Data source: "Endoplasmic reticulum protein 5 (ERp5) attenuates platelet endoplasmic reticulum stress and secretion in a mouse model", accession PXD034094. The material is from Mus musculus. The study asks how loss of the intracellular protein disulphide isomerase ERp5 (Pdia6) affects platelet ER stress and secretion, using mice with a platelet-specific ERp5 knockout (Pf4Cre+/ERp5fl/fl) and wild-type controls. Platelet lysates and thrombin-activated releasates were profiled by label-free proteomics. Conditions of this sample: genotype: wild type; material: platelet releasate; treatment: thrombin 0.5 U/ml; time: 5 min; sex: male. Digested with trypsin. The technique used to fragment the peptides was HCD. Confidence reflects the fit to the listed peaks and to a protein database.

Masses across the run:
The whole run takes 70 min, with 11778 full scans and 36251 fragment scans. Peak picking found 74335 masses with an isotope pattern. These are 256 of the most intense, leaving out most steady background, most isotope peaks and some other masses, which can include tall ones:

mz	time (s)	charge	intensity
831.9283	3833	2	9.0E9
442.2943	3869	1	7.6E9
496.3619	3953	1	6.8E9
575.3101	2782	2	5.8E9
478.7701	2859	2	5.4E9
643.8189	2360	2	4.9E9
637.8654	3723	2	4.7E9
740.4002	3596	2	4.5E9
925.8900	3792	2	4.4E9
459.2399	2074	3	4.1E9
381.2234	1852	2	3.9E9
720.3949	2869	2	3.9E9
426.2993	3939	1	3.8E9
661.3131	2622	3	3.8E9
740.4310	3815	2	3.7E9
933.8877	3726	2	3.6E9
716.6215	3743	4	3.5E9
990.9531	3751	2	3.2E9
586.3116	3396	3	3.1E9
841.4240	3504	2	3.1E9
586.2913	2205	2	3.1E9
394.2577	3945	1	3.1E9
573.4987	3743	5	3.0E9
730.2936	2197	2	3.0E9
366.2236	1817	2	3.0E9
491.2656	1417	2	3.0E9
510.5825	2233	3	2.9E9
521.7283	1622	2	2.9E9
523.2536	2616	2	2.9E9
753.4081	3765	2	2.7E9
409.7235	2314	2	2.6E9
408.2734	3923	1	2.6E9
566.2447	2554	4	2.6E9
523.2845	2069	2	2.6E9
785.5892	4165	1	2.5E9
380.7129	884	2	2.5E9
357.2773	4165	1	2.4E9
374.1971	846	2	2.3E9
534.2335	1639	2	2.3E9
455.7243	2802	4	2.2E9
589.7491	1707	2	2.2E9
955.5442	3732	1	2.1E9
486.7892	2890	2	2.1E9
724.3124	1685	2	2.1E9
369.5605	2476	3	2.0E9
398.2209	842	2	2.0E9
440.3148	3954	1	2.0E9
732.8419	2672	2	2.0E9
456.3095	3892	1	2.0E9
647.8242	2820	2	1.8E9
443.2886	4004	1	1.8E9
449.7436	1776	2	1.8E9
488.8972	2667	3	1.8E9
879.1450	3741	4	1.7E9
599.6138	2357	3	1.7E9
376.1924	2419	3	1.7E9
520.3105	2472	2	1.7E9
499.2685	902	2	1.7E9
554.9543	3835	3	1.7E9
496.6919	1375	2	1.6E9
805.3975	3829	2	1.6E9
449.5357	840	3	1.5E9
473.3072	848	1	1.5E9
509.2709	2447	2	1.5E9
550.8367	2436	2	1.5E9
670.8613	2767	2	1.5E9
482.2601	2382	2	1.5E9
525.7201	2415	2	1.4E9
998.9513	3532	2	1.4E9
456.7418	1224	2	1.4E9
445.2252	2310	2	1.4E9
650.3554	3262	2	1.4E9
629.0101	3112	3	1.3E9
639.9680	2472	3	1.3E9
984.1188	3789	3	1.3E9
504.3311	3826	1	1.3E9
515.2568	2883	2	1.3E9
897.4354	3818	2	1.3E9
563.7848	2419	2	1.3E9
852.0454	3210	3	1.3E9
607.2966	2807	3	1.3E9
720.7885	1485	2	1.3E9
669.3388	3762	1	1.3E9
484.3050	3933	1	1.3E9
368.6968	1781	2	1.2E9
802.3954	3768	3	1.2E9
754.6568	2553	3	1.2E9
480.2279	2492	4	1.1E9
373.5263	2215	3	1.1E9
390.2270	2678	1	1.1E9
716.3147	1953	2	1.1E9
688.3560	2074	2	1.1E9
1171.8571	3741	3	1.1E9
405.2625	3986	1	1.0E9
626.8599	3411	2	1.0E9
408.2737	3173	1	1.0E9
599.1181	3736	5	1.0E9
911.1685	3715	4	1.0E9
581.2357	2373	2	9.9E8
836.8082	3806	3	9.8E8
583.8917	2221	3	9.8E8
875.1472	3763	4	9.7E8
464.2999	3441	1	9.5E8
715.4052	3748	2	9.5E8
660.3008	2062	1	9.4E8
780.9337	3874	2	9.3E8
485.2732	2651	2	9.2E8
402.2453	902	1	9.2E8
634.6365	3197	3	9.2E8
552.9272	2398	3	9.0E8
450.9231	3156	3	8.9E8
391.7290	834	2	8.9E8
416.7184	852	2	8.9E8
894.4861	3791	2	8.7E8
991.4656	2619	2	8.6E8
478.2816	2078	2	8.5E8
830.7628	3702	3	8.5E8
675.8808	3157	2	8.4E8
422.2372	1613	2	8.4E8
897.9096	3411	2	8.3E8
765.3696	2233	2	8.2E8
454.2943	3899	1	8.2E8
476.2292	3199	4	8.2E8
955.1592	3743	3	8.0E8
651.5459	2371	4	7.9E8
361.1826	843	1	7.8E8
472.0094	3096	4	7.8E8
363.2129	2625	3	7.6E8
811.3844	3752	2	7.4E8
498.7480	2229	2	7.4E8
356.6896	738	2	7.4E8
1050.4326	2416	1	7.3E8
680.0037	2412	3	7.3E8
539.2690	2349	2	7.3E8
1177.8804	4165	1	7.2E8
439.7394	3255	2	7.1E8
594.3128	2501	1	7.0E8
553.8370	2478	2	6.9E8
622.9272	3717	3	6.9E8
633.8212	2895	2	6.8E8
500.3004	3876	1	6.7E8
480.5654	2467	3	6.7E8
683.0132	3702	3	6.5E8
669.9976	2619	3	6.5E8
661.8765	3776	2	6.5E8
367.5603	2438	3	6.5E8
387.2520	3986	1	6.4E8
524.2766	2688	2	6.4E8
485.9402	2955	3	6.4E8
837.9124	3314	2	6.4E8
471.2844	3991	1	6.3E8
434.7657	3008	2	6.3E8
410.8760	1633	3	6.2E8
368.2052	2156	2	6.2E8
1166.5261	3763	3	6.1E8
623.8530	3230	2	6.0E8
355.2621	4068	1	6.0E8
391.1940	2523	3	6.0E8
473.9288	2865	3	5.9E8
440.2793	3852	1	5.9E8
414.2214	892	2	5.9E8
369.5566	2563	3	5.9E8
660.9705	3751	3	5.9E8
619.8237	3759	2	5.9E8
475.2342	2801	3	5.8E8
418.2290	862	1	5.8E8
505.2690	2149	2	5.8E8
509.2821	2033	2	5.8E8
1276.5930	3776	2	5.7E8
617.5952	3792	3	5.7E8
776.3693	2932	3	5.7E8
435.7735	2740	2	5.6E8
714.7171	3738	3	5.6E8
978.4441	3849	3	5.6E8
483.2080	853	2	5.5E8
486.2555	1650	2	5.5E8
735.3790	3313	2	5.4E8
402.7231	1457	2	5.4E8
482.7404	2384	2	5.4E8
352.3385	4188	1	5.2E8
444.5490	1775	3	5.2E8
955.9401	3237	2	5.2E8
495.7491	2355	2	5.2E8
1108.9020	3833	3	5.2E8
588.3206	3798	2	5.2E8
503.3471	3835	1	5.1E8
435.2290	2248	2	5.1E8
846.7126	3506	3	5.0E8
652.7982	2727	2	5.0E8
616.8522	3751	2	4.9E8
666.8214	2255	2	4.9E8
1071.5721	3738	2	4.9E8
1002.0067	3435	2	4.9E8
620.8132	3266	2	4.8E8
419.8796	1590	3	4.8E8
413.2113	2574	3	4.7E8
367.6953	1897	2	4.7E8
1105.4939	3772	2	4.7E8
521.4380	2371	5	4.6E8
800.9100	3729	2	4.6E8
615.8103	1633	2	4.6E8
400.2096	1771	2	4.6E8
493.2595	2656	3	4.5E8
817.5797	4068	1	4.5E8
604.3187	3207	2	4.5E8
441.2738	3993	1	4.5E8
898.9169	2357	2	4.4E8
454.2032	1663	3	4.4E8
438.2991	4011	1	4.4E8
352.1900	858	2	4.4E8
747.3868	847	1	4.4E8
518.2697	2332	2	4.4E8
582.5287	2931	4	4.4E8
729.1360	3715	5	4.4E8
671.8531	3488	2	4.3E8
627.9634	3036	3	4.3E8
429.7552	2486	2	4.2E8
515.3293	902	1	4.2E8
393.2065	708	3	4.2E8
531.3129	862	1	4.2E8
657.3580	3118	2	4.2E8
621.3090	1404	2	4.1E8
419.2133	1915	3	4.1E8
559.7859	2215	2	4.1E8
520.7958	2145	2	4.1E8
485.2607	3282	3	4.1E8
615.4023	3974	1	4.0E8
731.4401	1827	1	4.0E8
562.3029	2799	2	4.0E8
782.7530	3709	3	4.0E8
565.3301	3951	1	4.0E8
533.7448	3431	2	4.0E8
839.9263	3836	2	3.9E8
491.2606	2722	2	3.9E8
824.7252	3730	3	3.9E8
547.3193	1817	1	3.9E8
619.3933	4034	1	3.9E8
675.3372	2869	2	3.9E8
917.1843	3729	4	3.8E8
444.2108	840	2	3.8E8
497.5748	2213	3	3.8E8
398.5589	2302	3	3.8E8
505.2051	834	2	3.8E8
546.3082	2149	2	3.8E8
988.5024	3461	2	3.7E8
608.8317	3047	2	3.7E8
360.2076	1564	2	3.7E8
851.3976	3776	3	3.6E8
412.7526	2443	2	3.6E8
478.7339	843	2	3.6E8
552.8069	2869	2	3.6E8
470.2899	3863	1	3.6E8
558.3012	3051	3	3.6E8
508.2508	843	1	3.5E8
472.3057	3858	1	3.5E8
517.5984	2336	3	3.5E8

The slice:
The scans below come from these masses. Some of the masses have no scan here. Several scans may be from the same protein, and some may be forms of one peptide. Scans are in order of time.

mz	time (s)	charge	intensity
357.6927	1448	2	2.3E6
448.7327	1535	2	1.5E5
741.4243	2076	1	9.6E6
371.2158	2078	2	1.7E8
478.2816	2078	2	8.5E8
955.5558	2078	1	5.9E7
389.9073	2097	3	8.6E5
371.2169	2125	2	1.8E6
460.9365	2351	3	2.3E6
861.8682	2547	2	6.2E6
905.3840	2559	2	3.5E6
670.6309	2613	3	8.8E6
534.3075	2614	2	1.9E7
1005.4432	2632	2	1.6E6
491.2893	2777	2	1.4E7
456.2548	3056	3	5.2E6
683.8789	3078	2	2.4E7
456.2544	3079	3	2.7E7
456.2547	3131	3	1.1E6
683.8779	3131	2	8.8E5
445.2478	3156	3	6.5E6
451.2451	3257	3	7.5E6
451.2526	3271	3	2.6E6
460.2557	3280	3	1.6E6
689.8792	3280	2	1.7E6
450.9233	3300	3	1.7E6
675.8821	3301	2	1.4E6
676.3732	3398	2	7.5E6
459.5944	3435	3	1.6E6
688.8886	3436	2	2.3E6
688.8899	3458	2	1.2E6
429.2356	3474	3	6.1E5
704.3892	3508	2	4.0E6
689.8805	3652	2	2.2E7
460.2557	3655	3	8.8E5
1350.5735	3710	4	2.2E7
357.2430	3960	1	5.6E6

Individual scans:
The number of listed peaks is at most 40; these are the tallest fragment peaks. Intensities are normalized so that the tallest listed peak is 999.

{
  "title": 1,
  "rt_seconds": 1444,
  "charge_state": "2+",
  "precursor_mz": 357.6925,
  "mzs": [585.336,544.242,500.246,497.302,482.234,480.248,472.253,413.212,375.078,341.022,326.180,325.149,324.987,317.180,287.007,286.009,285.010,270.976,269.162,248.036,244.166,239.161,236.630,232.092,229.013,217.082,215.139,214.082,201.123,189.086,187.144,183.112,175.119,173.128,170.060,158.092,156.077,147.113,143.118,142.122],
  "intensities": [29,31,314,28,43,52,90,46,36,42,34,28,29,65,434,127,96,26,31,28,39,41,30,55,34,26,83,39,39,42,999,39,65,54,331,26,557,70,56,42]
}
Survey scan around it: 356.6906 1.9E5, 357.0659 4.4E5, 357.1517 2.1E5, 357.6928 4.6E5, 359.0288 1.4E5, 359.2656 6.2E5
Fragment ions: 156.077 y1+, 173.128 int(IS-CO), 183.112 int(IS-H2O), 187.144 a2+, 201.123 int(IS), 214.082 int(SSG-H2O), 215.139 b2+, 232.092 int(SSG), 269.162 y2+, 326.180 y3+, 413.212 y4+, 482.234 y5-H2O+, 500.246 y5+
Matches:
#1 TISSGIH | 98%

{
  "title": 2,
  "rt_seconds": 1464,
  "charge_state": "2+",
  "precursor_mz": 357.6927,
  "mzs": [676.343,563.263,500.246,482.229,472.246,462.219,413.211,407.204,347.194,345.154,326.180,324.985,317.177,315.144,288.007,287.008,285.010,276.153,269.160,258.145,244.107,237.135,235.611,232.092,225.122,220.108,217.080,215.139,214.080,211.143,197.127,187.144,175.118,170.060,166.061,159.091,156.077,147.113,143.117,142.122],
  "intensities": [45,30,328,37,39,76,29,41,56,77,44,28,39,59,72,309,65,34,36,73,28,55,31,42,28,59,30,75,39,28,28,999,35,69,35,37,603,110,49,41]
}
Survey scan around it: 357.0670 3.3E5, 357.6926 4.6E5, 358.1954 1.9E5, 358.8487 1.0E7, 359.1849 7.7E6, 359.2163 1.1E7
Same precursor as scan 1 and at about the same time. Shared peaks include that scan's b2+, y1+, y2+, y3+, y4+ and y5+.
Fragment ions: 156.077 y1+, 187.144 a2+, 197.127 b2-H2O+, 214.080 int(SSG-H2O), 215.139 b2+, 232.092 int(SSG), 258.145 int(SGI), 269.160 y2+, 326.180 y3+, 413.211 y4+, 482.229 y5-H2O+, 500.246 y5+
Matches:
#1 TISSGIH | 98%

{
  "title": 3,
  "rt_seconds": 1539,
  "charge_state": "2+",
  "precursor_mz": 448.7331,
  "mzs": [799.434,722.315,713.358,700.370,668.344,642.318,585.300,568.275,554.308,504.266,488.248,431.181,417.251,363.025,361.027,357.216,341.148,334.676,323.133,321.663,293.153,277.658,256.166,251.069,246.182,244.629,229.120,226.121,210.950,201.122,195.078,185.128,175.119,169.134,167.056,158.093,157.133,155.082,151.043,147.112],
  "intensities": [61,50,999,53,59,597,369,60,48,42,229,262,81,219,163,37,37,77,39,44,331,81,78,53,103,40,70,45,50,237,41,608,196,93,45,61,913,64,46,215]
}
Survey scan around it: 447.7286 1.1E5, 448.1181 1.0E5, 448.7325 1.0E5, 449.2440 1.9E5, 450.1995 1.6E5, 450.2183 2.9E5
Fragment ions: 158.093 y1-NH3+, 175.119 y1+, 201.122 a2+, 229.120 b2+, 277.658 y4++, 334.676 y5++, 417.251 y3+, 554.308 y4+, 668.344 y5+
Matches:
#1 DLNHIER | 85%

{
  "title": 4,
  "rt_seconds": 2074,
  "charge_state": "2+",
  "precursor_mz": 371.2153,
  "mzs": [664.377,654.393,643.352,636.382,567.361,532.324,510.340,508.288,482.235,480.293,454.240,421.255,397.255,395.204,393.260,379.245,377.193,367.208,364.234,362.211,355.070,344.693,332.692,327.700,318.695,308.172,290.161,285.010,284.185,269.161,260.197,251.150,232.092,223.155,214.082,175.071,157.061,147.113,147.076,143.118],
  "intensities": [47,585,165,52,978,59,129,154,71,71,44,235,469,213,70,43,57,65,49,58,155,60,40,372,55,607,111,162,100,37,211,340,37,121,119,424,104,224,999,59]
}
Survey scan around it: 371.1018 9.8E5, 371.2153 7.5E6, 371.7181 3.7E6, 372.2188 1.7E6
Fragment ions: 147.076 a2+, 147.113 y1+, 157.061 b2-H2O+, 175.071 b2+, 214.082 b3-H2O+, 223.155 int(IH-CO), 232.092 b3+, 251.150 int(IH), 260.197 y2+, 284.185 y5++, 308.172 int(GIH), 318.695 y6-H2O++, 327.700 y6++, 362.211 precursor-H2O++, 364.234 int(IHL), 379.245 y3-H2O+, 395.204 int(SGIH), 397.255 y3+, 421.255 int(GIHL), 454.240 a5+, 482.235 b5+, 510.340 y4+, 567.361 y5+, 636.382 y6-H2O+, 654.393 y6+
Matches:
#1 SSGIHLK | 99%

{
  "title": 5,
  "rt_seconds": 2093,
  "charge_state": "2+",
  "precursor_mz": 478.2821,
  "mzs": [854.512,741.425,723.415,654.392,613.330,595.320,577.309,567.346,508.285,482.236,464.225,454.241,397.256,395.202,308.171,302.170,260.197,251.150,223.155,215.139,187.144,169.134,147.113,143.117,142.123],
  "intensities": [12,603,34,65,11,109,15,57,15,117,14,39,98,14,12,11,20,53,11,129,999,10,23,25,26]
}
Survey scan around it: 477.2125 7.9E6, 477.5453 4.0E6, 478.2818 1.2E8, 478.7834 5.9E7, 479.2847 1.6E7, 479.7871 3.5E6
Against scan 4, the neutral mass is about 214.13 Da heavier. The two peak together, so the shorter may have broken off the longer in the ion source. Shared peaks include that scan's y1+, y2+, y3+ and y6+.
Fragment ions: 147.113 y1+, 187.144 a2+, 215.139 b2+, 223.155 int(IH-CO), 251.150 int(IH), 260.197 y2+, 302.170 b3+, 308.171 int(GIH), 395.202 int(SGIH), 397.256 y3+, 654.392 y6+, 723.415 y7-H2O+, 741.425 y7+, 854.512 y8+
Matches:
#1 TISSGIHLK | 99%

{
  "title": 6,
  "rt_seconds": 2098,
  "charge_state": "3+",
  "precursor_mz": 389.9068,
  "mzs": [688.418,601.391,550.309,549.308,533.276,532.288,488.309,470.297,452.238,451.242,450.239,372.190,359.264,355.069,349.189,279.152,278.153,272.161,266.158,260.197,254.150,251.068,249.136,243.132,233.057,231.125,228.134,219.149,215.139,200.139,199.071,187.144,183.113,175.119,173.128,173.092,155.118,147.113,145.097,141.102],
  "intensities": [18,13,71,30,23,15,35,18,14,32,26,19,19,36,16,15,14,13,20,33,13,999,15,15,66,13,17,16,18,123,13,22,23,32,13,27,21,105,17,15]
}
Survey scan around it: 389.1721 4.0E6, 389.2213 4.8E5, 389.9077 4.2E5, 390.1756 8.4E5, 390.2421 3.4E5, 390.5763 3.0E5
Fragment ions: 147.113 y1+, 249.136 b2-NH3+, 260.197 y2+, 266.158 b2+, 359.264 y3+, 470.297 y4-H2O+, 488.309 y4+, 549.308 b5-H2O+, 601.391 y5+, 688.418 y6+
Matches:
#1 KHITSLEVIK | 99%

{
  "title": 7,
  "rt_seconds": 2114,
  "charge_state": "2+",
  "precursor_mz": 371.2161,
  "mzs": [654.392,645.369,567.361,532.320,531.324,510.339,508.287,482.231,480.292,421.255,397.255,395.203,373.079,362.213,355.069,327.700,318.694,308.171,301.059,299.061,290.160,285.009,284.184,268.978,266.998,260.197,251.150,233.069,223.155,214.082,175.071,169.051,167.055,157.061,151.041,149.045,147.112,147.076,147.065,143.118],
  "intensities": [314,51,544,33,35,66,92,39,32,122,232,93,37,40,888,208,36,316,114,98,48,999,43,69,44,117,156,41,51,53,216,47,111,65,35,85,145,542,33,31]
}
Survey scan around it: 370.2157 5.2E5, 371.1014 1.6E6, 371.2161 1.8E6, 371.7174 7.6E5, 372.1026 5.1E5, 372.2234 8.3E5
Same precursor as scan 4. The peaks in common include that scan's y1+, y2+, y3+, y4+, y5+, y5++, y6+ and y6++.
Fragment ions: 147.076 a2+, 147.112 y1+, 157.061 b2-H2O+, 175.071 b2+, 214.082 b3-H2O+, 223.155 int(IH-CO), 251.150 int(IH), 260.197 y2+, 284.184 y5++, 308.171 int(GIH), 318.694 y6-H2O++, 327.700 y6++, 362.213 precursor-H2O++, 395.203 int(SGIH), 397.255 y3+, 421.255 int(GIHL), 482.231 b5+, 510.339 y4+, 567.361 y5+, 654.392 y6+
Matches:
#1 SSGIHLK | 99%

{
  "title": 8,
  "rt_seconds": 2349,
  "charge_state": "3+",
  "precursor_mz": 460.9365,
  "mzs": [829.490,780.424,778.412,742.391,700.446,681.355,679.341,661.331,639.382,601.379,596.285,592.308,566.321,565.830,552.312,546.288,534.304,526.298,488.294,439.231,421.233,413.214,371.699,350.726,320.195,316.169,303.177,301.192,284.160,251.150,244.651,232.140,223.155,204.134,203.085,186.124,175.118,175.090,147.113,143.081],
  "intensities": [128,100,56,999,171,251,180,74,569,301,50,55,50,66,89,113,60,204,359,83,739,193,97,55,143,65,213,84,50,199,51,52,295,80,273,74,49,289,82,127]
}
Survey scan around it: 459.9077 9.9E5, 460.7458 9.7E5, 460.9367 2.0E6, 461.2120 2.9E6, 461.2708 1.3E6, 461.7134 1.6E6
Fragment ions: 175.118 y1+, 223.155 a2+, 232.140 y2+, 244.651 y4++, 251.150 b2+, 301.192 y5++, 303.177 y3+, 350.726 y6++, 439.231 b4+, 488.294 y4+, 534.304 b5-H2O+, 552.312 b5+, 565.830 y10++, 601.379 y5+, 681.355 b6+, 700.446 y6+, 780.424 b7+, 829.490 y7+
Matches:
#1 HITSLEVIK(+57.02)AGR | 90%

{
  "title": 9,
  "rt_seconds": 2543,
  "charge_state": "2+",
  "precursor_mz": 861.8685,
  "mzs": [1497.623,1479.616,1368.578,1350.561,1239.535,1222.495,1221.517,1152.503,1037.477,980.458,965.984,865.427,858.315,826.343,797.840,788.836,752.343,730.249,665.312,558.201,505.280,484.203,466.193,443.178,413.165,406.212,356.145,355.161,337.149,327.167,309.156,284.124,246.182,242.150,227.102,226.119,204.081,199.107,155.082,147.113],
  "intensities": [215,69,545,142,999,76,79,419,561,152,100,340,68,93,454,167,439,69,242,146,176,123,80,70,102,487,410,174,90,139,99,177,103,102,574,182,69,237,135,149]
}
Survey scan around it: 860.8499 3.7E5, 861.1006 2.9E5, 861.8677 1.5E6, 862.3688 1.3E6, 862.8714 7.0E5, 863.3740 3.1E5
Fragment ions: 147.113 y1+, 155.082 int(GP), 199.107 int(PE-CO), 226.119 b3+, 227.102 int(PE), 246.182 y2+, 284.124 int(GPE), 327.167 a4+, 337.149 b4-H2O+, 355.161 b4+, 356.145 int(PEE), 406.212 y3+, 413.165 int(GPEE), 443.178 int(PEES), 466.193 b5-H2O+, 484.203 b5+, 505.280 y4+, 558.201 int(PEESD), 665.312 y5+, 752.343 y6+, 788.836 y14-H2O++, 797.840 y14++, 826.343 y15++, 858.315 b9+, 865.427 y7+, 980.458 y8+, 1037.477 y9+, 1152.503 y10+, 1221.517 y11-H2O+, 1239.535 y11+, 1350.561 y12-H2O+, 1368.578 y12+, 1479.616 y13-H2O+, 1497.623 y13+
Matches:
#1 AGPEESDGDLSC(+57.02)VC(+57.02)VK | 99%

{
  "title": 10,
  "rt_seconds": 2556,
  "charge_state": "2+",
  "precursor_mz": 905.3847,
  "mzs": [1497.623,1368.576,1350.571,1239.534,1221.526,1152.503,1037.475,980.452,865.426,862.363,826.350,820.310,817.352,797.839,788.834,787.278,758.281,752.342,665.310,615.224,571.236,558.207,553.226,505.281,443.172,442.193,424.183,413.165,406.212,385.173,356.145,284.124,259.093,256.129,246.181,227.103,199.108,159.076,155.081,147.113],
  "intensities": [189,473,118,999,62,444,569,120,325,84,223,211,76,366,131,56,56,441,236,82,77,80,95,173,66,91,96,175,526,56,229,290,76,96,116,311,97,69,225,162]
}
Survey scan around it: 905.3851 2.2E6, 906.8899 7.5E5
Compared with scan 9, this peptide measures about 87.03 Da heavier. Recurring here: scan 9's y8+, y9+, y10+, y11+, y12+, y13+, y14++ and y15++. Shifted by that mass: scan 9's b4+ to 442.193 (b5+ here), b5+ to 571.236 (b6+ here).
Fragment ions: 147.113 y1+, 155.081 int(GP), 159.076 b2+, 199.108 int(PE-CO), 227.103 int(PE), 246.181 y2+, 259.093 int(EE), 284.124 int(GPE), 356.145 int(PEE), 406.212 y3+, 413.165 int(GPEE), 424.183 b5-H2O+, 442.193 b5+, 505.281 y4+, 553.226 b6-H2O+, 558.207 int(PEESD), 571.236 b6+, 615.224 int(PEESDG), 665.310 y5+, 752.342 y6+, 788.834 y14-H2O++, 797.839 y14++, 817.352 y15-H2O++, 826.350 y15++, 865.426 y7+, 980.452 y8+, 1037.475 y9+, 1152.503 y10+, 1221.526 y11-H2O+, 1239.534 y11+, 1350.571 y12-H2O+, 1368.576 y12+, 1497.623 y13+
Matches:
#1 SAGPEESDGDLSC(+57.02)VC(+57.02)VK | 99%

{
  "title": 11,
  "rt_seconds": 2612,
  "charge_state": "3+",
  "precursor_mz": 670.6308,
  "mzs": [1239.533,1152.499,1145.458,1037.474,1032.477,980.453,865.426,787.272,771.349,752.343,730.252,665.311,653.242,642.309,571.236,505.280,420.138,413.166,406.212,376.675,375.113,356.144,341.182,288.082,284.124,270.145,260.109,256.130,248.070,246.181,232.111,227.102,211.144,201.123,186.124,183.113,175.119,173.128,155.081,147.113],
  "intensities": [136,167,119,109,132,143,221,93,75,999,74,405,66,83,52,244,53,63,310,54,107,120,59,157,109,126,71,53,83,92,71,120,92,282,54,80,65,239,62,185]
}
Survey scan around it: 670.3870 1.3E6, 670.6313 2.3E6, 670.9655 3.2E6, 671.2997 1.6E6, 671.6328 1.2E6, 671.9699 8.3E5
Compared with scan 10, the neutral mass is about 200.12 Da heavier. Shared peaks include that scan's y4+, y5+, y6+, y7+, y8+, y9+, y10+ and y11+. Moved by the same mass: scan 10's b5+ to 642.309 (b7+ here), b6+ to 771.349 (b8+ here).
Fragment ions: 147.113 y1+, 155.081 int(GP), 173.128 a2+, 183.113 b2-H2O+, 201.123 b2+, 227.102 int(PE), 246.181 y2+, 248.070 int(SC(+57.02)), 270.145 b3-H2O+, 284.124 int(GPE), 288.082 int(DGD), 341.182 b4-H2O+, 356.144 int(PEE), 375.113 int(SDGD), 376.675 y6++, 406.212 y3+, 413.166 int(GPEE), 420.138 int(C(+57.02)VC(+57.02)), 505.280 y4+, 642.309 b7+, 665.311 y5+, 752.343 y6+, 771.349 b8+, 865.426 y7+, 980.453 y8+, 1037.474 y9+, 1145.458 b12+, 1152.499 y10+, 1239.533 y11+
Matches:
#1 VTSAGPEESDGDLSC(+57.02)VC(+57.02)VK | 99%

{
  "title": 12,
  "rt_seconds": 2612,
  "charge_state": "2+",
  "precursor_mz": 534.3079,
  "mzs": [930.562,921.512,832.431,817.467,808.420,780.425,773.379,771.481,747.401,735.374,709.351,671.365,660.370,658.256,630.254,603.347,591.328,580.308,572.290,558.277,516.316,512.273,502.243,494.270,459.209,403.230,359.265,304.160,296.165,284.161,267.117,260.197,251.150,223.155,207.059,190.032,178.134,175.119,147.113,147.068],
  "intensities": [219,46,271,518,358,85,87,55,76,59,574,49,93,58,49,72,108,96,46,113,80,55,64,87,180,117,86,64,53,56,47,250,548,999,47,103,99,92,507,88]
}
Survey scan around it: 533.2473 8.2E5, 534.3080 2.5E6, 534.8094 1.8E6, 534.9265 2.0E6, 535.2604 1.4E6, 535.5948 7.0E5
Fragment ions: 147.113 y1+, 223.155 a2+, 251.150 b2+, 260.197 y2+, 359.265 y3+, 459.209 int(TS(+27.99)LE), 580.308 b5+, 709.351 b6+, 780.425 a7+, 808.420 b7+, 817.467 y7+, 921.512 b8+
Matches:
#1 HITS(+27.99)LEVIK | 50%
#2 HIT(+27.99)SLEVIK | 40%
The fragments leave the site open.

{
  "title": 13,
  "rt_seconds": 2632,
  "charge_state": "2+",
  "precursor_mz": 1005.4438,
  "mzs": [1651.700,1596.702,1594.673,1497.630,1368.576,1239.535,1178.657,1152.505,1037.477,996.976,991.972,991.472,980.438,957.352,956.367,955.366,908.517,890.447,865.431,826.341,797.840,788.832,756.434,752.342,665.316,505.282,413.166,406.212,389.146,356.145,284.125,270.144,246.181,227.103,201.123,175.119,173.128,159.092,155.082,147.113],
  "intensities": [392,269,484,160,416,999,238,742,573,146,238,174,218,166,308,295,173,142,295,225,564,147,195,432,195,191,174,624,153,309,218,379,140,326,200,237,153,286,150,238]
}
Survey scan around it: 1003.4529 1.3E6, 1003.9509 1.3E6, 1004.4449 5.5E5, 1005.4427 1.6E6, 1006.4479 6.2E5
Same neutral mass as scan 11, in a different charge state and at about the same time. The peaks in common include that scan's y3+, y4+, y5+, y6+, y7+, y9+, y10+ and y11+.
Fragment ions: 147.113 y1+, 155.082 int(GP), 173.128 a2+, 201.123 b2+, 227.103 int(PE), 246.181 y2+, 270.144 b3-H2O+, 284.125 int(GPE), 356.145 int(PEE), 406.212 y3+, 413.166 int(GPEE), 505.282 y4+, 665.316 y5+, 752.342 y6+, 788.832 y14-H2O++, 797.840 y14++, 826.341 y15++, 865.431 y7+, 1037.477 y9+, 1152.505 y10+, 1239.535 y11+, 1368.576 y12+, 1497.630 y13+, 1594.673 y14+, 1651.700 y15+
Matches:
#1 VTSAGPEESDGDLSC(+57.02)VC(+57.02)VK | 99%

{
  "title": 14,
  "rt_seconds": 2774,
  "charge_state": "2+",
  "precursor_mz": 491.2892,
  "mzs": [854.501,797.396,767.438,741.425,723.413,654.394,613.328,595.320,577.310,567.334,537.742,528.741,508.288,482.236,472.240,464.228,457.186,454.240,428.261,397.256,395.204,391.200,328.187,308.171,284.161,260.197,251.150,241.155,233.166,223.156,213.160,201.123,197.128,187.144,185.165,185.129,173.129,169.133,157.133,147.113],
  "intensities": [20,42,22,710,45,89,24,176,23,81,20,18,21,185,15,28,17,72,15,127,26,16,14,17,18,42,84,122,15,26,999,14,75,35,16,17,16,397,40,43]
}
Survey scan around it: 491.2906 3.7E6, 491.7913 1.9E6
Relative to scan 5, this peptide measures about 26.01 Da heavier. Shared peaks include that scan's y1+, y2+, y3+, y6+ and y7+. Shifted by that mass: scan 5's b2+ to 241.155, b3+ to 328.187.
Fragment ions: 147.113 y1+, 173.129 int(IS-CO), 201.123 int(IS), 213.160 a2+, 223.156 int(IH-CO), 241.155 b2+, 251.150 int(IH), 260.197 y2+, 308.171 int(GIH), 328.187 b3+, 395.204 int(SGIH), 397.256 y3+, 472.240 b5+, 654.394 y6+, 723.413 y7-H2O+, 741.425 y7+
Matches:
#1 (+26.02)-TISSGIHLK | 85%

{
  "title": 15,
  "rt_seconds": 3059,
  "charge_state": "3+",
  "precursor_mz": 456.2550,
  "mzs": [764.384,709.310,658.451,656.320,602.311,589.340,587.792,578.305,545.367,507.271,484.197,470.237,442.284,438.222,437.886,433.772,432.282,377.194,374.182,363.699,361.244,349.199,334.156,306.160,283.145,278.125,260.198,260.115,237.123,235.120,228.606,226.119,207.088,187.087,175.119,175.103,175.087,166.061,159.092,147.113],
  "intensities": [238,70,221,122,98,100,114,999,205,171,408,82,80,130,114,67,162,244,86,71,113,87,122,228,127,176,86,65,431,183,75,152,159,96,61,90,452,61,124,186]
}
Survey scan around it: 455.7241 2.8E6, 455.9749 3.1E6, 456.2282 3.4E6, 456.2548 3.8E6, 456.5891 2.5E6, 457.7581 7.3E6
Fragment ions: 147.113 y1+, 260.198 y2+, 361.244 y3+, 432.282 y4+, 433.772 y8-NH3++, 442.284 y8++, 484.197 b4+, 545.367 y5+, 602.311 b11-NH3++, 658.451 y6+, 709.310 b6+
Matches:
#1 H(+15.99)C(+57.02)AVPQLIATLK | 70%

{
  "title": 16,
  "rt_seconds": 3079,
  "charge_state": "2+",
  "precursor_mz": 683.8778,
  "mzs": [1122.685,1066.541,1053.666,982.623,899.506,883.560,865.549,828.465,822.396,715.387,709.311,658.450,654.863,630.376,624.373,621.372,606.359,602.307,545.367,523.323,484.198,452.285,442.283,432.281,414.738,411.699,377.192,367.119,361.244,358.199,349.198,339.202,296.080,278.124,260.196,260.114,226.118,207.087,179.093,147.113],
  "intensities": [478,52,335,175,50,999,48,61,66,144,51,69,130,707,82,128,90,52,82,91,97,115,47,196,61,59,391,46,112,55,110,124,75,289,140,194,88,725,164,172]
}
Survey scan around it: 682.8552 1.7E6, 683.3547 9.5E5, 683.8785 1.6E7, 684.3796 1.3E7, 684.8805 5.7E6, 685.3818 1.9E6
Fragment ions: 147.113 y1+, 260.196 y2+, 296.080 b2-H2O+, 339.202 int(PQL), 361.244 y3+, 367.119 b3-H2O+, 411.699 b7++, 432.281 y4+, 442.283 y8++, 452.285 int(PQLI), 484.198 b4+, 523.323 int(PQLIA), 545.367 y5+, 602.307 b11-NH3++, 624.373 int(PQLIAT), 658.450 y6+, 709.311 b6+, 822.396 b7+, 865.549 y8-H2O+, 883.560 y8+, 982.623 y9+, 1053.666 y10+
Matches:
#1 H(+15.99)C(+57.02)AVPQLIATLK | 90%

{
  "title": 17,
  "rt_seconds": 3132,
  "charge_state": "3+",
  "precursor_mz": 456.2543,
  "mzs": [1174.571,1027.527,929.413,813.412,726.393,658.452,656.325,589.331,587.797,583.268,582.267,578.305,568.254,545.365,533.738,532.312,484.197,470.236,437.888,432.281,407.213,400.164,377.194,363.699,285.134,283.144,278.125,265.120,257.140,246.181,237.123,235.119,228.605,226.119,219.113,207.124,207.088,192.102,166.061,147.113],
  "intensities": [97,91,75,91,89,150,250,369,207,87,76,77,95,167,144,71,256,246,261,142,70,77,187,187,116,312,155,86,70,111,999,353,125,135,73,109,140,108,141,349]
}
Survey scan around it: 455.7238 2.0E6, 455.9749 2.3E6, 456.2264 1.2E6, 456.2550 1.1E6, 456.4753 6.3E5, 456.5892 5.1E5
Fragment ions: 147.113 y1+, 432.281 y4+, 484.197 b4+, 545.365 y5+, 658.452 y6+
Matches:
#1 H(+15.99)C(+57.02)AVPQLIATLK | 35%

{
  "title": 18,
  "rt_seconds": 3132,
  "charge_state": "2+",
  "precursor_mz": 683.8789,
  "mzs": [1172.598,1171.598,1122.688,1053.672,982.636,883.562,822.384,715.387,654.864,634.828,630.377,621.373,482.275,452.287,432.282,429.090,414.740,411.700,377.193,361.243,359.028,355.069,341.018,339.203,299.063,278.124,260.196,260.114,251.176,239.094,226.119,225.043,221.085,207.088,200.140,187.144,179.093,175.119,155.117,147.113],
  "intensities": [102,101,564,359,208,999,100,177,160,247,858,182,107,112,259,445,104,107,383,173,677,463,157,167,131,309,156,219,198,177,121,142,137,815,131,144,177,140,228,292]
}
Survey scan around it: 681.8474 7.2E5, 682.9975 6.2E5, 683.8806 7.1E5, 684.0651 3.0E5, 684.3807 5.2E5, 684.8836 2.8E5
The same precursor as scan 16. Shared peaks include scan 16's b7++, y1+, y2+, y3+, y4+, y8+, y9+ and y10+.
Fragment ions: 147.113 y1+, 260.196 y2+, 339.203 int(PQL), 361.243 y3+, 411.700 b7++, 432.282 y4+, 452.287 int(PQLI), 822.384 b7+, 883.562 y8+, 982.636 y9+, 1053.672 y10+
Matches:
#1 H(+15.99)C(+57.02)AVPQLIATLK | 90%

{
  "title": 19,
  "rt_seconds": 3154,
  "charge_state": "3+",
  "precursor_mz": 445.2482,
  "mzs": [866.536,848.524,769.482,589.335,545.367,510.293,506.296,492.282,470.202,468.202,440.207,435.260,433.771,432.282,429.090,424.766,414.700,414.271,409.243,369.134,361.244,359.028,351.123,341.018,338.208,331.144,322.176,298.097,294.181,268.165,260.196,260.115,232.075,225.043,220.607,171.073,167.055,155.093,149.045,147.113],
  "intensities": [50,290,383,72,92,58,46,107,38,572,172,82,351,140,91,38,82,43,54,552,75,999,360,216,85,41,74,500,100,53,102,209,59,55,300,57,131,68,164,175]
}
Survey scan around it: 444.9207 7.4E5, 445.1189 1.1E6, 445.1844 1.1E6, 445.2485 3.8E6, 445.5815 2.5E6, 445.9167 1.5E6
Compared with scan 16, the neutral mass is about 33.02 Da lighter. Recurring here: scan 16's y1+, y2+, y3+, y4+ and y5+.
Fragment ions: 147.113 y1+, 232.075 int(C(+57.02)A), 260.196 y2+, 268.165 int(AVP), 298.097 b2+, 322.176 int(PQ(-17.03)L), 331.144 int(C(+57.02)AV), 338.208 int(Q(-17.03)LI), 351.123 b3-H2O+, 361.244 y3+, 369.134 b3+, 409.243 int(Q(-17.03)LIA), 414.271 y4-H2O+, 424.766 y8-H2O++, 432.282 y4+, 433.771 y8++, 435.260 int(PQ(-17.03)LI), 440.207 a4+, 468.202 b4+, 506.296 int(PQ(-17.03)LIA), 545.367 y5+, 769.482 y7+, 848.524 y8-H2O+, 866.536 y8+
Matches:
#1 HC(+57.02)AVPQ(-17.03)LIATLK | 70%

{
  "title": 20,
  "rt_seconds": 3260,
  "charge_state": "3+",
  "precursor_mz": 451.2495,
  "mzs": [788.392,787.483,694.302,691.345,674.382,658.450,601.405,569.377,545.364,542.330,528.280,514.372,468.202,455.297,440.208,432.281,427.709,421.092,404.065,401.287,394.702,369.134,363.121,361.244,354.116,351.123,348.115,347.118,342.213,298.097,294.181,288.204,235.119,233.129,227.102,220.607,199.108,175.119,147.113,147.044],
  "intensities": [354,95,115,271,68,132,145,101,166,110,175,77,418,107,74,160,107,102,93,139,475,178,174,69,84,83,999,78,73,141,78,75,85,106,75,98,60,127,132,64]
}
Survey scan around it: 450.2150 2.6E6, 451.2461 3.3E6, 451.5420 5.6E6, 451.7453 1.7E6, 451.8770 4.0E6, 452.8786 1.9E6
Compared with scan 16, this peptide measures about 15.01 Da lighter. Recurring here: that scan's y1+, y3+, y4+, y5+ and y6+. Shifted by that mass: that scan's b6+ to 694.302.
Fragment ions: 147.113 y1+, 298.097 b2+, 351.123 b3-H2O+, 361.244 y3+, 369.134 b3+, 432.281 y4+, 440.208 a4+, 468.202 b4+, 545.364 y5+, 658.450 y6+, 694.302 b6+
Matches:
#1 HC(+57.02)AVPQ(+0.98)LIATLK | 98%

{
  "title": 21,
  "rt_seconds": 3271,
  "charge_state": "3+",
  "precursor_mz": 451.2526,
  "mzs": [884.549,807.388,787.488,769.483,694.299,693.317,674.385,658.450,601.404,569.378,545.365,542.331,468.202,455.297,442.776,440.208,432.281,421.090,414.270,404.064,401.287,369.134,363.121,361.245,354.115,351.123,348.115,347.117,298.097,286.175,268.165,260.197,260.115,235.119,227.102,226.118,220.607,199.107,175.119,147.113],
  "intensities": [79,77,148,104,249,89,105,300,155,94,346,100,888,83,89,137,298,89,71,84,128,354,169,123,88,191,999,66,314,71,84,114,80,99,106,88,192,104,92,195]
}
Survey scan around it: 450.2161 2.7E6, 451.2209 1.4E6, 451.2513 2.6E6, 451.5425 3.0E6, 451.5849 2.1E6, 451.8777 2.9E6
The same precursor as scan 20 and at about the same time. Recurring here: scan 20's b3+, b4+, b6+, y1+, y3+, y4+, y5+ and y6+.
Fragment ions: 147.113 y1+, 199.107 int(PQ(+0.98)-CO), 227.102 int(PQ(+0.98)), 260.197 y2+, 268.165 int(AVP), 286.175 int(IAT), 298.097 b2+, 351.123 b3-H2O+, 361.245 y3+, 369.134 b3+, 414.270 y4-H2O+, 432.281 y4+, 440.208 a4+, 442.776 y8++, 468.202 b4+, 545.365 y5+, 658.450 y6+, 694.299 b6+, 769.483 y7-H2O+, 787.488 y7+, 807.388 b7+, 884.549 y8+
Matches:
#1 HC(+57.02)AVPQ(+0.98)LIATLK | 99%

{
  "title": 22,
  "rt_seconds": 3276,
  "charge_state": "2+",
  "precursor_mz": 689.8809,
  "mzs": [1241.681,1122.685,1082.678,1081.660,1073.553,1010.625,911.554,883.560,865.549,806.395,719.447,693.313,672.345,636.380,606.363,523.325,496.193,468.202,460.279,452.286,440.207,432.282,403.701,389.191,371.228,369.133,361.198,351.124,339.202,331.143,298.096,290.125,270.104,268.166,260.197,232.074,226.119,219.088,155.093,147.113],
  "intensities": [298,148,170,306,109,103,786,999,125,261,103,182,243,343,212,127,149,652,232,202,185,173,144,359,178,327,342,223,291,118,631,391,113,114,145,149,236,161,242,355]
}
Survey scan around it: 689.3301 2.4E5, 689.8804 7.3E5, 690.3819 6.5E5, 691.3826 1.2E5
Against scan 21, the neutral mass is about 27.01 Da heavier. The peaks in common include that scan's b2+, b3+, b4+, y1+ and y2+. Shifted by that mass: that scan's y8+ to 911.554.
Fragment ions: 147.113 y1+, 226.119 int(PQ), 232.074 int(C(+57.02)A), 260.197 y2+, 268.166 int(AVP), 270.104 a2+, 298.096 b2+, 331.143 int(C(+57.02)AV), 339.202 int(PQL), 351.124 b3-H2O+, 369.133 b3+, 371.228 y3-H2O+, 403.701 b7++, 440.207 a4+, 452.286 int(PQLI), 460.279 y4+, 468.202 b4+, 523.325 int(PQLIA), 693.313 b6+, 806.395 b7+, 911.554 y8+, 1010.625 y9+, 1081.660 y10+, 1241.681 y11+
Matches:
#1 HC(+57.02)AVPQLIAT(+27.99)LK | 85%

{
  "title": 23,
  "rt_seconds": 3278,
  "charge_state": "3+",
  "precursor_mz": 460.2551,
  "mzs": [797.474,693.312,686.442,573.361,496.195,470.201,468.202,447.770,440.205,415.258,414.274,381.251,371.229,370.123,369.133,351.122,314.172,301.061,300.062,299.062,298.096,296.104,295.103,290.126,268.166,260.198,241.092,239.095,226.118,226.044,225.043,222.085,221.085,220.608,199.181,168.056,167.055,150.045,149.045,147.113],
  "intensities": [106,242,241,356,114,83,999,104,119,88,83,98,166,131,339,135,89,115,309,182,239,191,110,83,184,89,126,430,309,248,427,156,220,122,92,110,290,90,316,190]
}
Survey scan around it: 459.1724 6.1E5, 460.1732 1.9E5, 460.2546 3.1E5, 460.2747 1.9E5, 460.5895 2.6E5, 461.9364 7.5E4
Same neutral mass as scan 22, at another charge and at about the same time. Shared peaks include that scan's b2+, b3+, b4+, b6+, y1+ and y2+.
Fragment ions: 147.113 y1+, 260.198 y2+, 268.166 int(AVP), 298.096 b2+, 314.172 int(IAT(+27.99)), 351.122 b3-H2O+, 369.133 b3+, 371.229 y3-H2O+, 440.205 a4+, 447.770 y8-NH3++, 468.202 b4+, 573.361 y5+, 686.442 y6+, 693.312 b6+, 797.474 y7-NH3+
Matches:
#1 HC(+57.02)AVPQLIAT(+27.99)LK | 75%

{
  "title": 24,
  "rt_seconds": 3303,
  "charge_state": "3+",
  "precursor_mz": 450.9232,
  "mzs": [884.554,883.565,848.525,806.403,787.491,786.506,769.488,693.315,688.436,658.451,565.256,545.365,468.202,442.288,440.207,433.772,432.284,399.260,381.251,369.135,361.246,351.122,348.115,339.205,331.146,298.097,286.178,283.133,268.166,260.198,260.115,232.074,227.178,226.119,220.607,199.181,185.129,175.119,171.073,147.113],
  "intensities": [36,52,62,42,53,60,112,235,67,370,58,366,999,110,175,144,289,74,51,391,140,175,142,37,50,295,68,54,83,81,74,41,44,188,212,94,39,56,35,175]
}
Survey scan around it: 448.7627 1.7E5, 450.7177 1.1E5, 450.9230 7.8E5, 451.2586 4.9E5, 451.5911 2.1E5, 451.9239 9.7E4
Against scan 20, the neutral mass is about 0.98 Da lighter. Shared peaks include scan 20's b2+, b3+, b4+, y1+, y3+, y4+, y5+ and y6+. Shifted by that mass: scan 20's b6+ to 693.315.
Fragment ions: 147.113 y1+, 185.129 int(IA), 199.181 int(LI-CO), 226.119 int(PQ), 227.178 int(LI), 232.074 int(C(+57.02)A), 260.198 y2+, 268.166 int(AVP), 283.133 b5++, 286.178 int(IAT), 298.097 b2+, 331.146 int(C(+57.02)AV), 339.205 int(PQL), 351.122 b3-H2O+, 361.246 y3+, 369.135 b3+, 399.260 int(LIAT), 432.284 y4+, 433.772 y8-NH3++, 440.207 a4+, 442.288 y8++, 468.202 b4+, 545.365 y5+, 565.256 b5+, 658.451 y6+, 693.315 b6+, 769.488 y7-NH3+, 786.506 y7+, 806.403 b7+, 883.565 y8+
Matches:
#1 HC(+57.02)AVPQLIATLK | 99%

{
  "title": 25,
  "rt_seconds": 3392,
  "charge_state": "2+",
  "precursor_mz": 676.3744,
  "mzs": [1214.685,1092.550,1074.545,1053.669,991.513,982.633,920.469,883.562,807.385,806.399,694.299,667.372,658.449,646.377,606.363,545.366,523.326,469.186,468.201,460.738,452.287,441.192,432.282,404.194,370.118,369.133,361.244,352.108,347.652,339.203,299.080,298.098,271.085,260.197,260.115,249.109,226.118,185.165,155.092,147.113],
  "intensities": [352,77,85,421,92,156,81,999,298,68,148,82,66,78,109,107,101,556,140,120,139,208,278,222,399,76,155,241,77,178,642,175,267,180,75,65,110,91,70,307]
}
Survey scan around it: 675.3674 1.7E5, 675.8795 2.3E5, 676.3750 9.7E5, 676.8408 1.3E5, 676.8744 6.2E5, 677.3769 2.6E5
Fragment ions: none
Matches: no peptide assigned

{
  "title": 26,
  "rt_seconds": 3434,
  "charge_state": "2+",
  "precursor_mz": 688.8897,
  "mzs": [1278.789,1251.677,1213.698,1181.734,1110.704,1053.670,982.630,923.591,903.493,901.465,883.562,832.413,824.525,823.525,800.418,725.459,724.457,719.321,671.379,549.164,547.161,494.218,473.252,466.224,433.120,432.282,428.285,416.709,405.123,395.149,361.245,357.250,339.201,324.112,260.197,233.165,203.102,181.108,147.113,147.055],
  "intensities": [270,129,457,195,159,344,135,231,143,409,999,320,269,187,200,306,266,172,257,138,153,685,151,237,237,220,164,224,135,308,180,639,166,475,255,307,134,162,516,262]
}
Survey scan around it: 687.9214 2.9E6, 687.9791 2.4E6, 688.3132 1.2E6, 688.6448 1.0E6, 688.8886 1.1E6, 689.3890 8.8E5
Relative to scan 24, this peptide measures about 26.02 Da heavier. The peaks in common include that scan's y1+, y2+, y3+, y4+ and y8+. Shifted by that mass: scan 24's b2+ to 324.112, b3+ to 395.149, b4+ to 494.218, b7+ to 832.413.
Fragment ions: 147.113 y1+, 260.197 y2+, 324.112 b2+, 339.201 int(PQL), 361.245 y3+, 395.149 b3+, 416.709 b7++, 432.282 y4+, 466.224 a4+, 473.252 b8++, 494.218 b4+, 832.413 b7+, 883.562 y8+, 982.630 y9+, 1053.670 y10+, 1213.698 y11+
Matches:
#1 (+26.02)-HC(+57.02)AVPQLIATLK | 85%

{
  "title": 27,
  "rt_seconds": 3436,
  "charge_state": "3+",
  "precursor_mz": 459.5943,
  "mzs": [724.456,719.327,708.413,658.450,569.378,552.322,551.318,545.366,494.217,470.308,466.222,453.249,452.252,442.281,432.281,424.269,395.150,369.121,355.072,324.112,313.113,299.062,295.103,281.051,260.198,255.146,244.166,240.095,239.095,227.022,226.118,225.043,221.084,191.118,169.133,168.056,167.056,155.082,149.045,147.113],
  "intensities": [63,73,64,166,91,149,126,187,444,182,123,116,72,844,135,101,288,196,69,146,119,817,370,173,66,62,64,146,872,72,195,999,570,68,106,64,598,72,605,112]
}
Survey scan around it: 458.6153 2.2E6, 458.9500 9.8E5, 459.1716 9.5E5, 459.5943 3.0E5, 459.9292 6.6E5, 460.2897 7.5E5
Same neutral mass as scan 26, in a different charge state and at about the same time. The peaks in common include scan 26's b2+, b3+, b4+, y1+, y2+ and y4+.
Fragment ions: 147.113 y1+, 260.198 y2+, 324.112 b2+, 395.150 b3+, 432.281 y4+, 442.281 y8++, 466.222 a4+, 494.217 b4+, 545.366 y5+, 658.450 y6+, 719.327 b6+
Matches:
#1 (+26.02)-HC(+57.02)AVPQLIATLK | 90%

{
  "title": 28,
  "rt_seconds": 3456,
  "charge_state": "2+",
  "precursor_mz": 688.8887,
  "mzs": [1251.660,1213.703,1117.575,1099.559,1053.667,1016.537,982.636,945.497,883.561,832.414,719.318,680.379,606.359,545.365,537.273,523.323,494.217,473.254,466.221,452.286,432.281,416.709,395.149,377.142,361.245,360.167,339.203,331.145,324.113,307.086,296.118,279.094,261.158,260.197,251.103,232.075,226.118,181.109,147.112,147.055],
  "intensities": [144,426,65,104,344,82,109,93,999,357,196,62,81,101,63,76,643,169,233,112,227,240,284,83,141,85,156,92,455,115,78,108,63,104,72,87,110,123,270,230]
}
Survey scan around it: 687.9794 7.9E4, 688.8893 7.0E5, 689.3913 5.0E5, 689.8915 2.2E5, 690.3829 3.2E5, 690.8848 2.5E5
Same neutral mass as scan 27, at another charge and at about the same time. Shared peaks include that scan's b2+, b3+, b4+, y1+, y2+, y4+ and y5+.
Fragment ions: 147.112 y1+, 226.118 int(PQ), 232.075 int(C(+57.02)A), 260.197 y2+, 296.118 a2+, 324.113 b2+, 331.145 int(C(+57.02)AV), 339.203 int(PQL), 360.167 b6++, 361.245 y3+, 377.142 b3-H2O+, 395.149 b3+, 416.709 b7++, 432.281 y4+, 452.286 int(PQLI), 466.221 a4+, 473.254 b8++, 494.217 b4+, 523.323 int(PQLIA), 545.365 y5+, 680.379 precursor-NH3++, 832.414 b7+, 883.561 y8+, 945.497 b8+, 982.636 y9+, 1016.537 b9+, 1053.667 y10+, 1099.559 b10-H2O+, 1117.575 b10+, 1213.703 y11+
Matches:
#1 (+26.02)-HC(+57.02)AVPQLIATLK | 70%

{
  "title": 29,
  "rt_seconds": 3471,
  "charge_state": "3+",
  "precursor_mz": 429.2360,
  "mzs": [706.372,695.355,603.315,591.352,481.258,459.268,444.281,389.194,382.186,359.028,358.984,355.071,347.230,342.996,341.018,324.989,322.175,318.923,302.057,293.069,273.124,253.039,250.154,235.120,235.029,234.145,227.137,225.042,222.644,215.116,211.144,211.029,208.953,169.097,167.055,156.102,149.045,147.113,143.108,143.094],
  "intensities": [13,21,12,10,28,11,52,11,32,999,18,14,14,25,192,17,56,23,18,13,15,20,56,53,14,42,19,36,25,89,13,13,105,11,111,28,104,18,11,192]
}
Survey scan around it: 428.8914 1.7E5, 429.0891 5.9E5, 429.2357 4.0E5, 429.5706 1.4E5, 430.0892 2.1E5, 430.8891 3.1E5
Fragment ions: 147.113 y1+, 222.644 y4++, 234.145 y2+, 235.120 b2+, 347.230 y3+, 382.186 b3+, 444.281 y4+, 481.258 b4+, 591.352 y5+, 695.355 b6+, 706.372 y6+
Matches:
#1 PHFVVDFPLSK | 90%

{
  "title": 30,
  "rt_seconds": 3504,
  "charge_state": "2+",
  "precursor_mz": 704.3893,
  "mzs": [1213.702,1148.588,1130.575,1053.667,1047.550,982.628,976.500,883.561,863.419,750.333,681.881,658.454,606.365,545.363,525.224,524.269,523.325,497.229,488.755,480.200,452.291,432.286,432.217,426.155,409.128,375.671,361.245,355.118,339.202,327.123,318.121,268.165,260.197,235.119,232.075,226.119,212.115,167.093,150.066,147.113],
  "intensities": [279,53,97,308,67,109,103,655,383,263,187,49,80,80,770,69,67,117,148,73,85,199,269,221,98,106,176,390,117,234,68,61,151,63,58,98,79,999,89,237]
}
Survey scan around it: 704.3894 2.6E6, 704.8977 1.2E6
Against scan 24, the neutral mass is about 57.02 Da heavier. Shared peaks include scan 24's y1+, y2+, y3+, y4+, y5+, y6+ and y8+. Shifted by that mass: that scan's b2+ to 355.118, b3+ to 426.155, b4+ to 525.224, b6+ to 750.333, b7+ to 863.419.
Fragment ions: 147.113 y1+, 167.093 a1+, 226.119 int(PQ), 232.075 int(C(+57.02)A), 260.197 y2+, 268.165 int(AVP), 327.123 a2+, 339.202 int(PQL), 355.118 b2+, 361.245 y3+, 375.671 b6++, 426.155 b3+, 432.217 b7++, 432.286 y4+, 488.755 b8++, 497.229 a4+, 523.325 int(PQLIA), 524.269 b9++, 525.224 b4+, 545.363 y5+, 658.454 y6+, 750.333 b6+, 863.419 b7+, 883.561 y8+, 976.500 b8+, 982.628 y9+, 1047.550 b9+, 1053.667 y10+, 1130.575 b10-H2O+, 1148.588 b10+, 1213.702 y11+
Matches:
#1 H(+57.02)C(+57.02)AVPQLIATLK | 75%
#2 (+57.02)-HC(+57.02)AVPQLIATLK | 15%
The fragments leave the site open.

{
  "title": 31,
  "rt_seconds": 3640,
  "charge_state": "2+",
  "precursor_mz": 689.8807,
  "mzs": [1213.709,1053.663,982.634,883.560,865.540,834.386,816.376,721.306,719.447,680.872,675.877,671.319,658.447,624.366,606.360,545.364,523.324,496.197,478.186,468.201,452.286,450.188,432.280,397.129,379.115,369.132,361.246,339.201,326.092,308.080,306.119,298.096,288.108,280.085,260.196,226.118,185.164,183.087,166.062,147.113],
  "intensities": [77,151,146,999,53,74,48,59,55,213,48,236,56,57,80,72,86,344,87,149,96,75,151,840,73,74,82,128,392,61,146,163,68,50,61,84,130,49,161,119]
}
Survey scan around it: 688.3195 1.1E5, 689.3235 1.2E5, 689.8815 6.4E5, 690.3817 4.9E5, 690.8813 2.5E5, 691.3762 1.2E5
Relative to scan 24, the neutral mass is about 28.00 Da heavier. Recurring here: scan 24's y1+, y2+, y3+, y4+, y5+, y6+ and y8+. Shifted by that mass: that scan's b2+ to 326.092, b3+ to 397.129, b4+ to 496.197, b6+ to 721.306, b7+ to 834.386.
Fragment ions: 147.113 y1+, 166.062 b1+, 226.118 int(PQ), 260.196 y2+, 298.096 a2+, 308.080 b2-H2O+, 326.092 b2+, 339.201 int(PQL), 361.246 y3+, 369.132 a3+, 379.115 b3-H2O+, 397.129 b3+, 432.280 y4+, 452.286 int(PQLI), 468.201 a4+, 478.186 b4-H2O+, 496.197 b4+, 523.324 int(PQLIA), 545.364 y5+, 624.366 int(PQLIAT), 658.447 y6+, 680.872 precursor-H2O++, 721.306 b6+, 816.376 b7-H2O+, 834.386 b7+, 865.540 y8-H2O+, 883.560 y8+, 982.634 y9+, 1053.663 y10+, 1213.709 y11+
Matches:
#1 (+27.99)-HC(+57.02)AVPQLIATLK | 90%

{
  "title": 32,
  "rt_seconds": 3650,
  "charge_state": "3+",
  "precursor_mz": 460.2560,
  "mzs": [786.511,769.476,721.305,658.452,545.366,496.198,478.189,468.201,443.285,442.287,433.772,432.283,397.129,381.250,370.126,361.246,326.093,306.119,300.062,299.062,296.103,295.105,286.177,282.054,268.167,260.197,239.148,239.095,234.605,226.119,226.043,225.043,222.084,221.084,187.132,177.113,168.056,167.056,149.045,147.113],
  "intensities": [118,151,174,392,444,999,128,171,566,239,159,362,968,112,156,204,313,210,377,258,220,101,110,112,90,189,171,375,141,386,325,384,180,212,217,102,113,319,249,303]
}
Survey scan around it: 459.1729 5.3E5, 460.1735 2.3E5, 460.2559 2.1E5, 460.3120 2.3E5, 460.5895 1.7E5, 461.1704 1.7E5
Same neutral mass as scan 31, in a different charge state and at about the same time. The peaks in common include that scan's b4+, b6+, y1+, y2+, y3+, y4+, y5+ and y6+.
Fragment ions: 147.113 y1+, 226.119 int(PQ), 260.197 y2+, 268.167 int(AVP), 286.177 int(IAT), 326.093 b2+, 361.246 y3+, 397.129 b3+, 432.283 y4+, 433.772 y8-NH3++, 442.287 y8++, 468.201 a4+, 478.189 b4-H2O+, 496.198 b4+, 545.366 y5+, 658.452 y6+, 721.305 b6+, 769.476 y7-NH3+, 786.511 y7+
Matches:
#1 (+27.99)-HC(+57.02)AVPQLIATLK | 90%

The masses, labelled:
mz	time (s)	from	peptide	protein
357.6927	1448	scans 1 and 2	TISSGIH	Pf4 (or a close relative)
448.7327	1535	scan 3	DLNHIER	Itih5
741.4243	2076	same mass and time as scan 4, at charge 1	SSGIHLK	Pf4
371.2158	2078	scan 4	SSGIHLK	Pf4
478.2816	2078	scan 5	TISSGIHLK	Pf4
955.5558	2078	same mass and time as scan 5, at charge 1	TISSGIHLK	Pf4
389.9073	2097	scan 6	KHITSLEVIK	Pf4
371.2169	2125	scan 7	SSGIHLK	Pf4
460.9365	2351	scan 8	HITSLEVIK(+57.02)AGR	Pf4
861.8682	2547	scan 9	AGPEESDGDLSC(+57.02)VC(+57.02)VK	Pf4
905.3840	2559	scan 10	SAGPEESDGDLSC(+57.02)VC(+57.02)VK	Pf4
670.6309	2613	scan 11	VTSAGPEESDGDLSC(+57.02)VC(+57.02)VK	Pf4
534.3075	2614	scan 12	HITS(+27.99)LEVIK (site uncertain)	Pf4
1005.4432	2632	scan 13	VTSAGPEESDGDLSC(+57.02)VC(+57.02)VK	Pf4
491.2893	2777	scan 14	(+26.02)-TISSGIHLK	Pf4
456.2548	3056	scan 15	H(+15.99)C(+57.02)AVPQLIATLK (uncertain)	Pf4, if the peptide is right
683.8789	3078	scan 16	H(+15.99)C(+57.02)AVPQLIATLK	Pf4
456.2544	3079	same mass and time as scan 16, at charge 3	H(+15.99)C(+57.02)AVPQLIATLK	Pf4
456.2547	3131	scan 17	H(+15.99)C(+57.02)AVPQLIATLK (only a guess)	Pf4, if the peptide is right
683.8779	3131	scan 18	H(+15.99)C(+57.02)AVPQLIATLK	Pf4
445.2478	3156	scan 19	HC(+57.02)AVPQ(-17.03)LIATLK (uncertain)	Pf4, if the peptide is right
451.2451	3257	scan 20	HC(+57.02)AVPQ(+0.98)LIATLK	Pf4
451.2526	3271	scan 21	HC(+57.02)AVPQ(+0.98)LIATLK	Pf4
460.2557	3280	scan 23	HC(+57.02)AVPQLIAT(+27.99)LK (uncertain)	Pf4, if the peptide is right
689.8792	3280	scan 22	HC(+57.02)AVPQLIAT(+27.99)LK	Pf4
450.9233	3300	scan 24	HC(+57.02)AVPQLIATLK	Pf4
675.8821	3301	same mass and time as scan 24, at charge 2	HC(+57.02)AVPQLIATLK	Pf4
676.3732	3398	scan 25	not assigned	-
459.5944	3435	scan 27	(+26.02)-HC(+57.02)AVPQLIATLK	Pf4
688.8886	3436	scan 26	(+26.02)-HC(+57.02)AVPQLIATLK	Pf4
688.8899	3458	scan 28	(+26.02)-HC(+57.02)AVPQLIATLK (uncertain)	Pf4, if the peptide is right
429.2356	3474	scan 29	PHFVVDFPLSK	Itih5
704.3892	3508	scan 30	H(+57.02)C(+57.02)AVPQLIATLK (site uncertain)	Pf4
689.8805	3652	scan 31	(+27.99)-HC(+57.02)AVPQLIATLK	Pf4
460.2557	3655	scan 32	(+27.99)-HC(+57.02)AVPQLIATLK	Pf4
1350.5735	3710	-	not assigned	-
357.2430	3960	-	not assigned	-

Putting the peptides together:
- Scans 1, 2, 4, 5, 6, 7, 8, 9, 10, 11, 12, 13, 14, 16, 18, 20, 21, 22, 24, 26, 27, 30, 31 and 32: 10 peptides of Platelet factor 4 (Pf4, Q9Z126). These scans cover residues 30-81 of its 105 residues. 1 of the peptides could also come from a close relative. Scans 15, 17, 19, 23 and 28 may belong here too.
- Scans 3 and 29: 2 peptides of Inter-alpha-trypsin inhibitor heavy chain H5 (Itih5, Q8BJD1). These scans cover residues 569-575 and 682-692 of its 952 residues.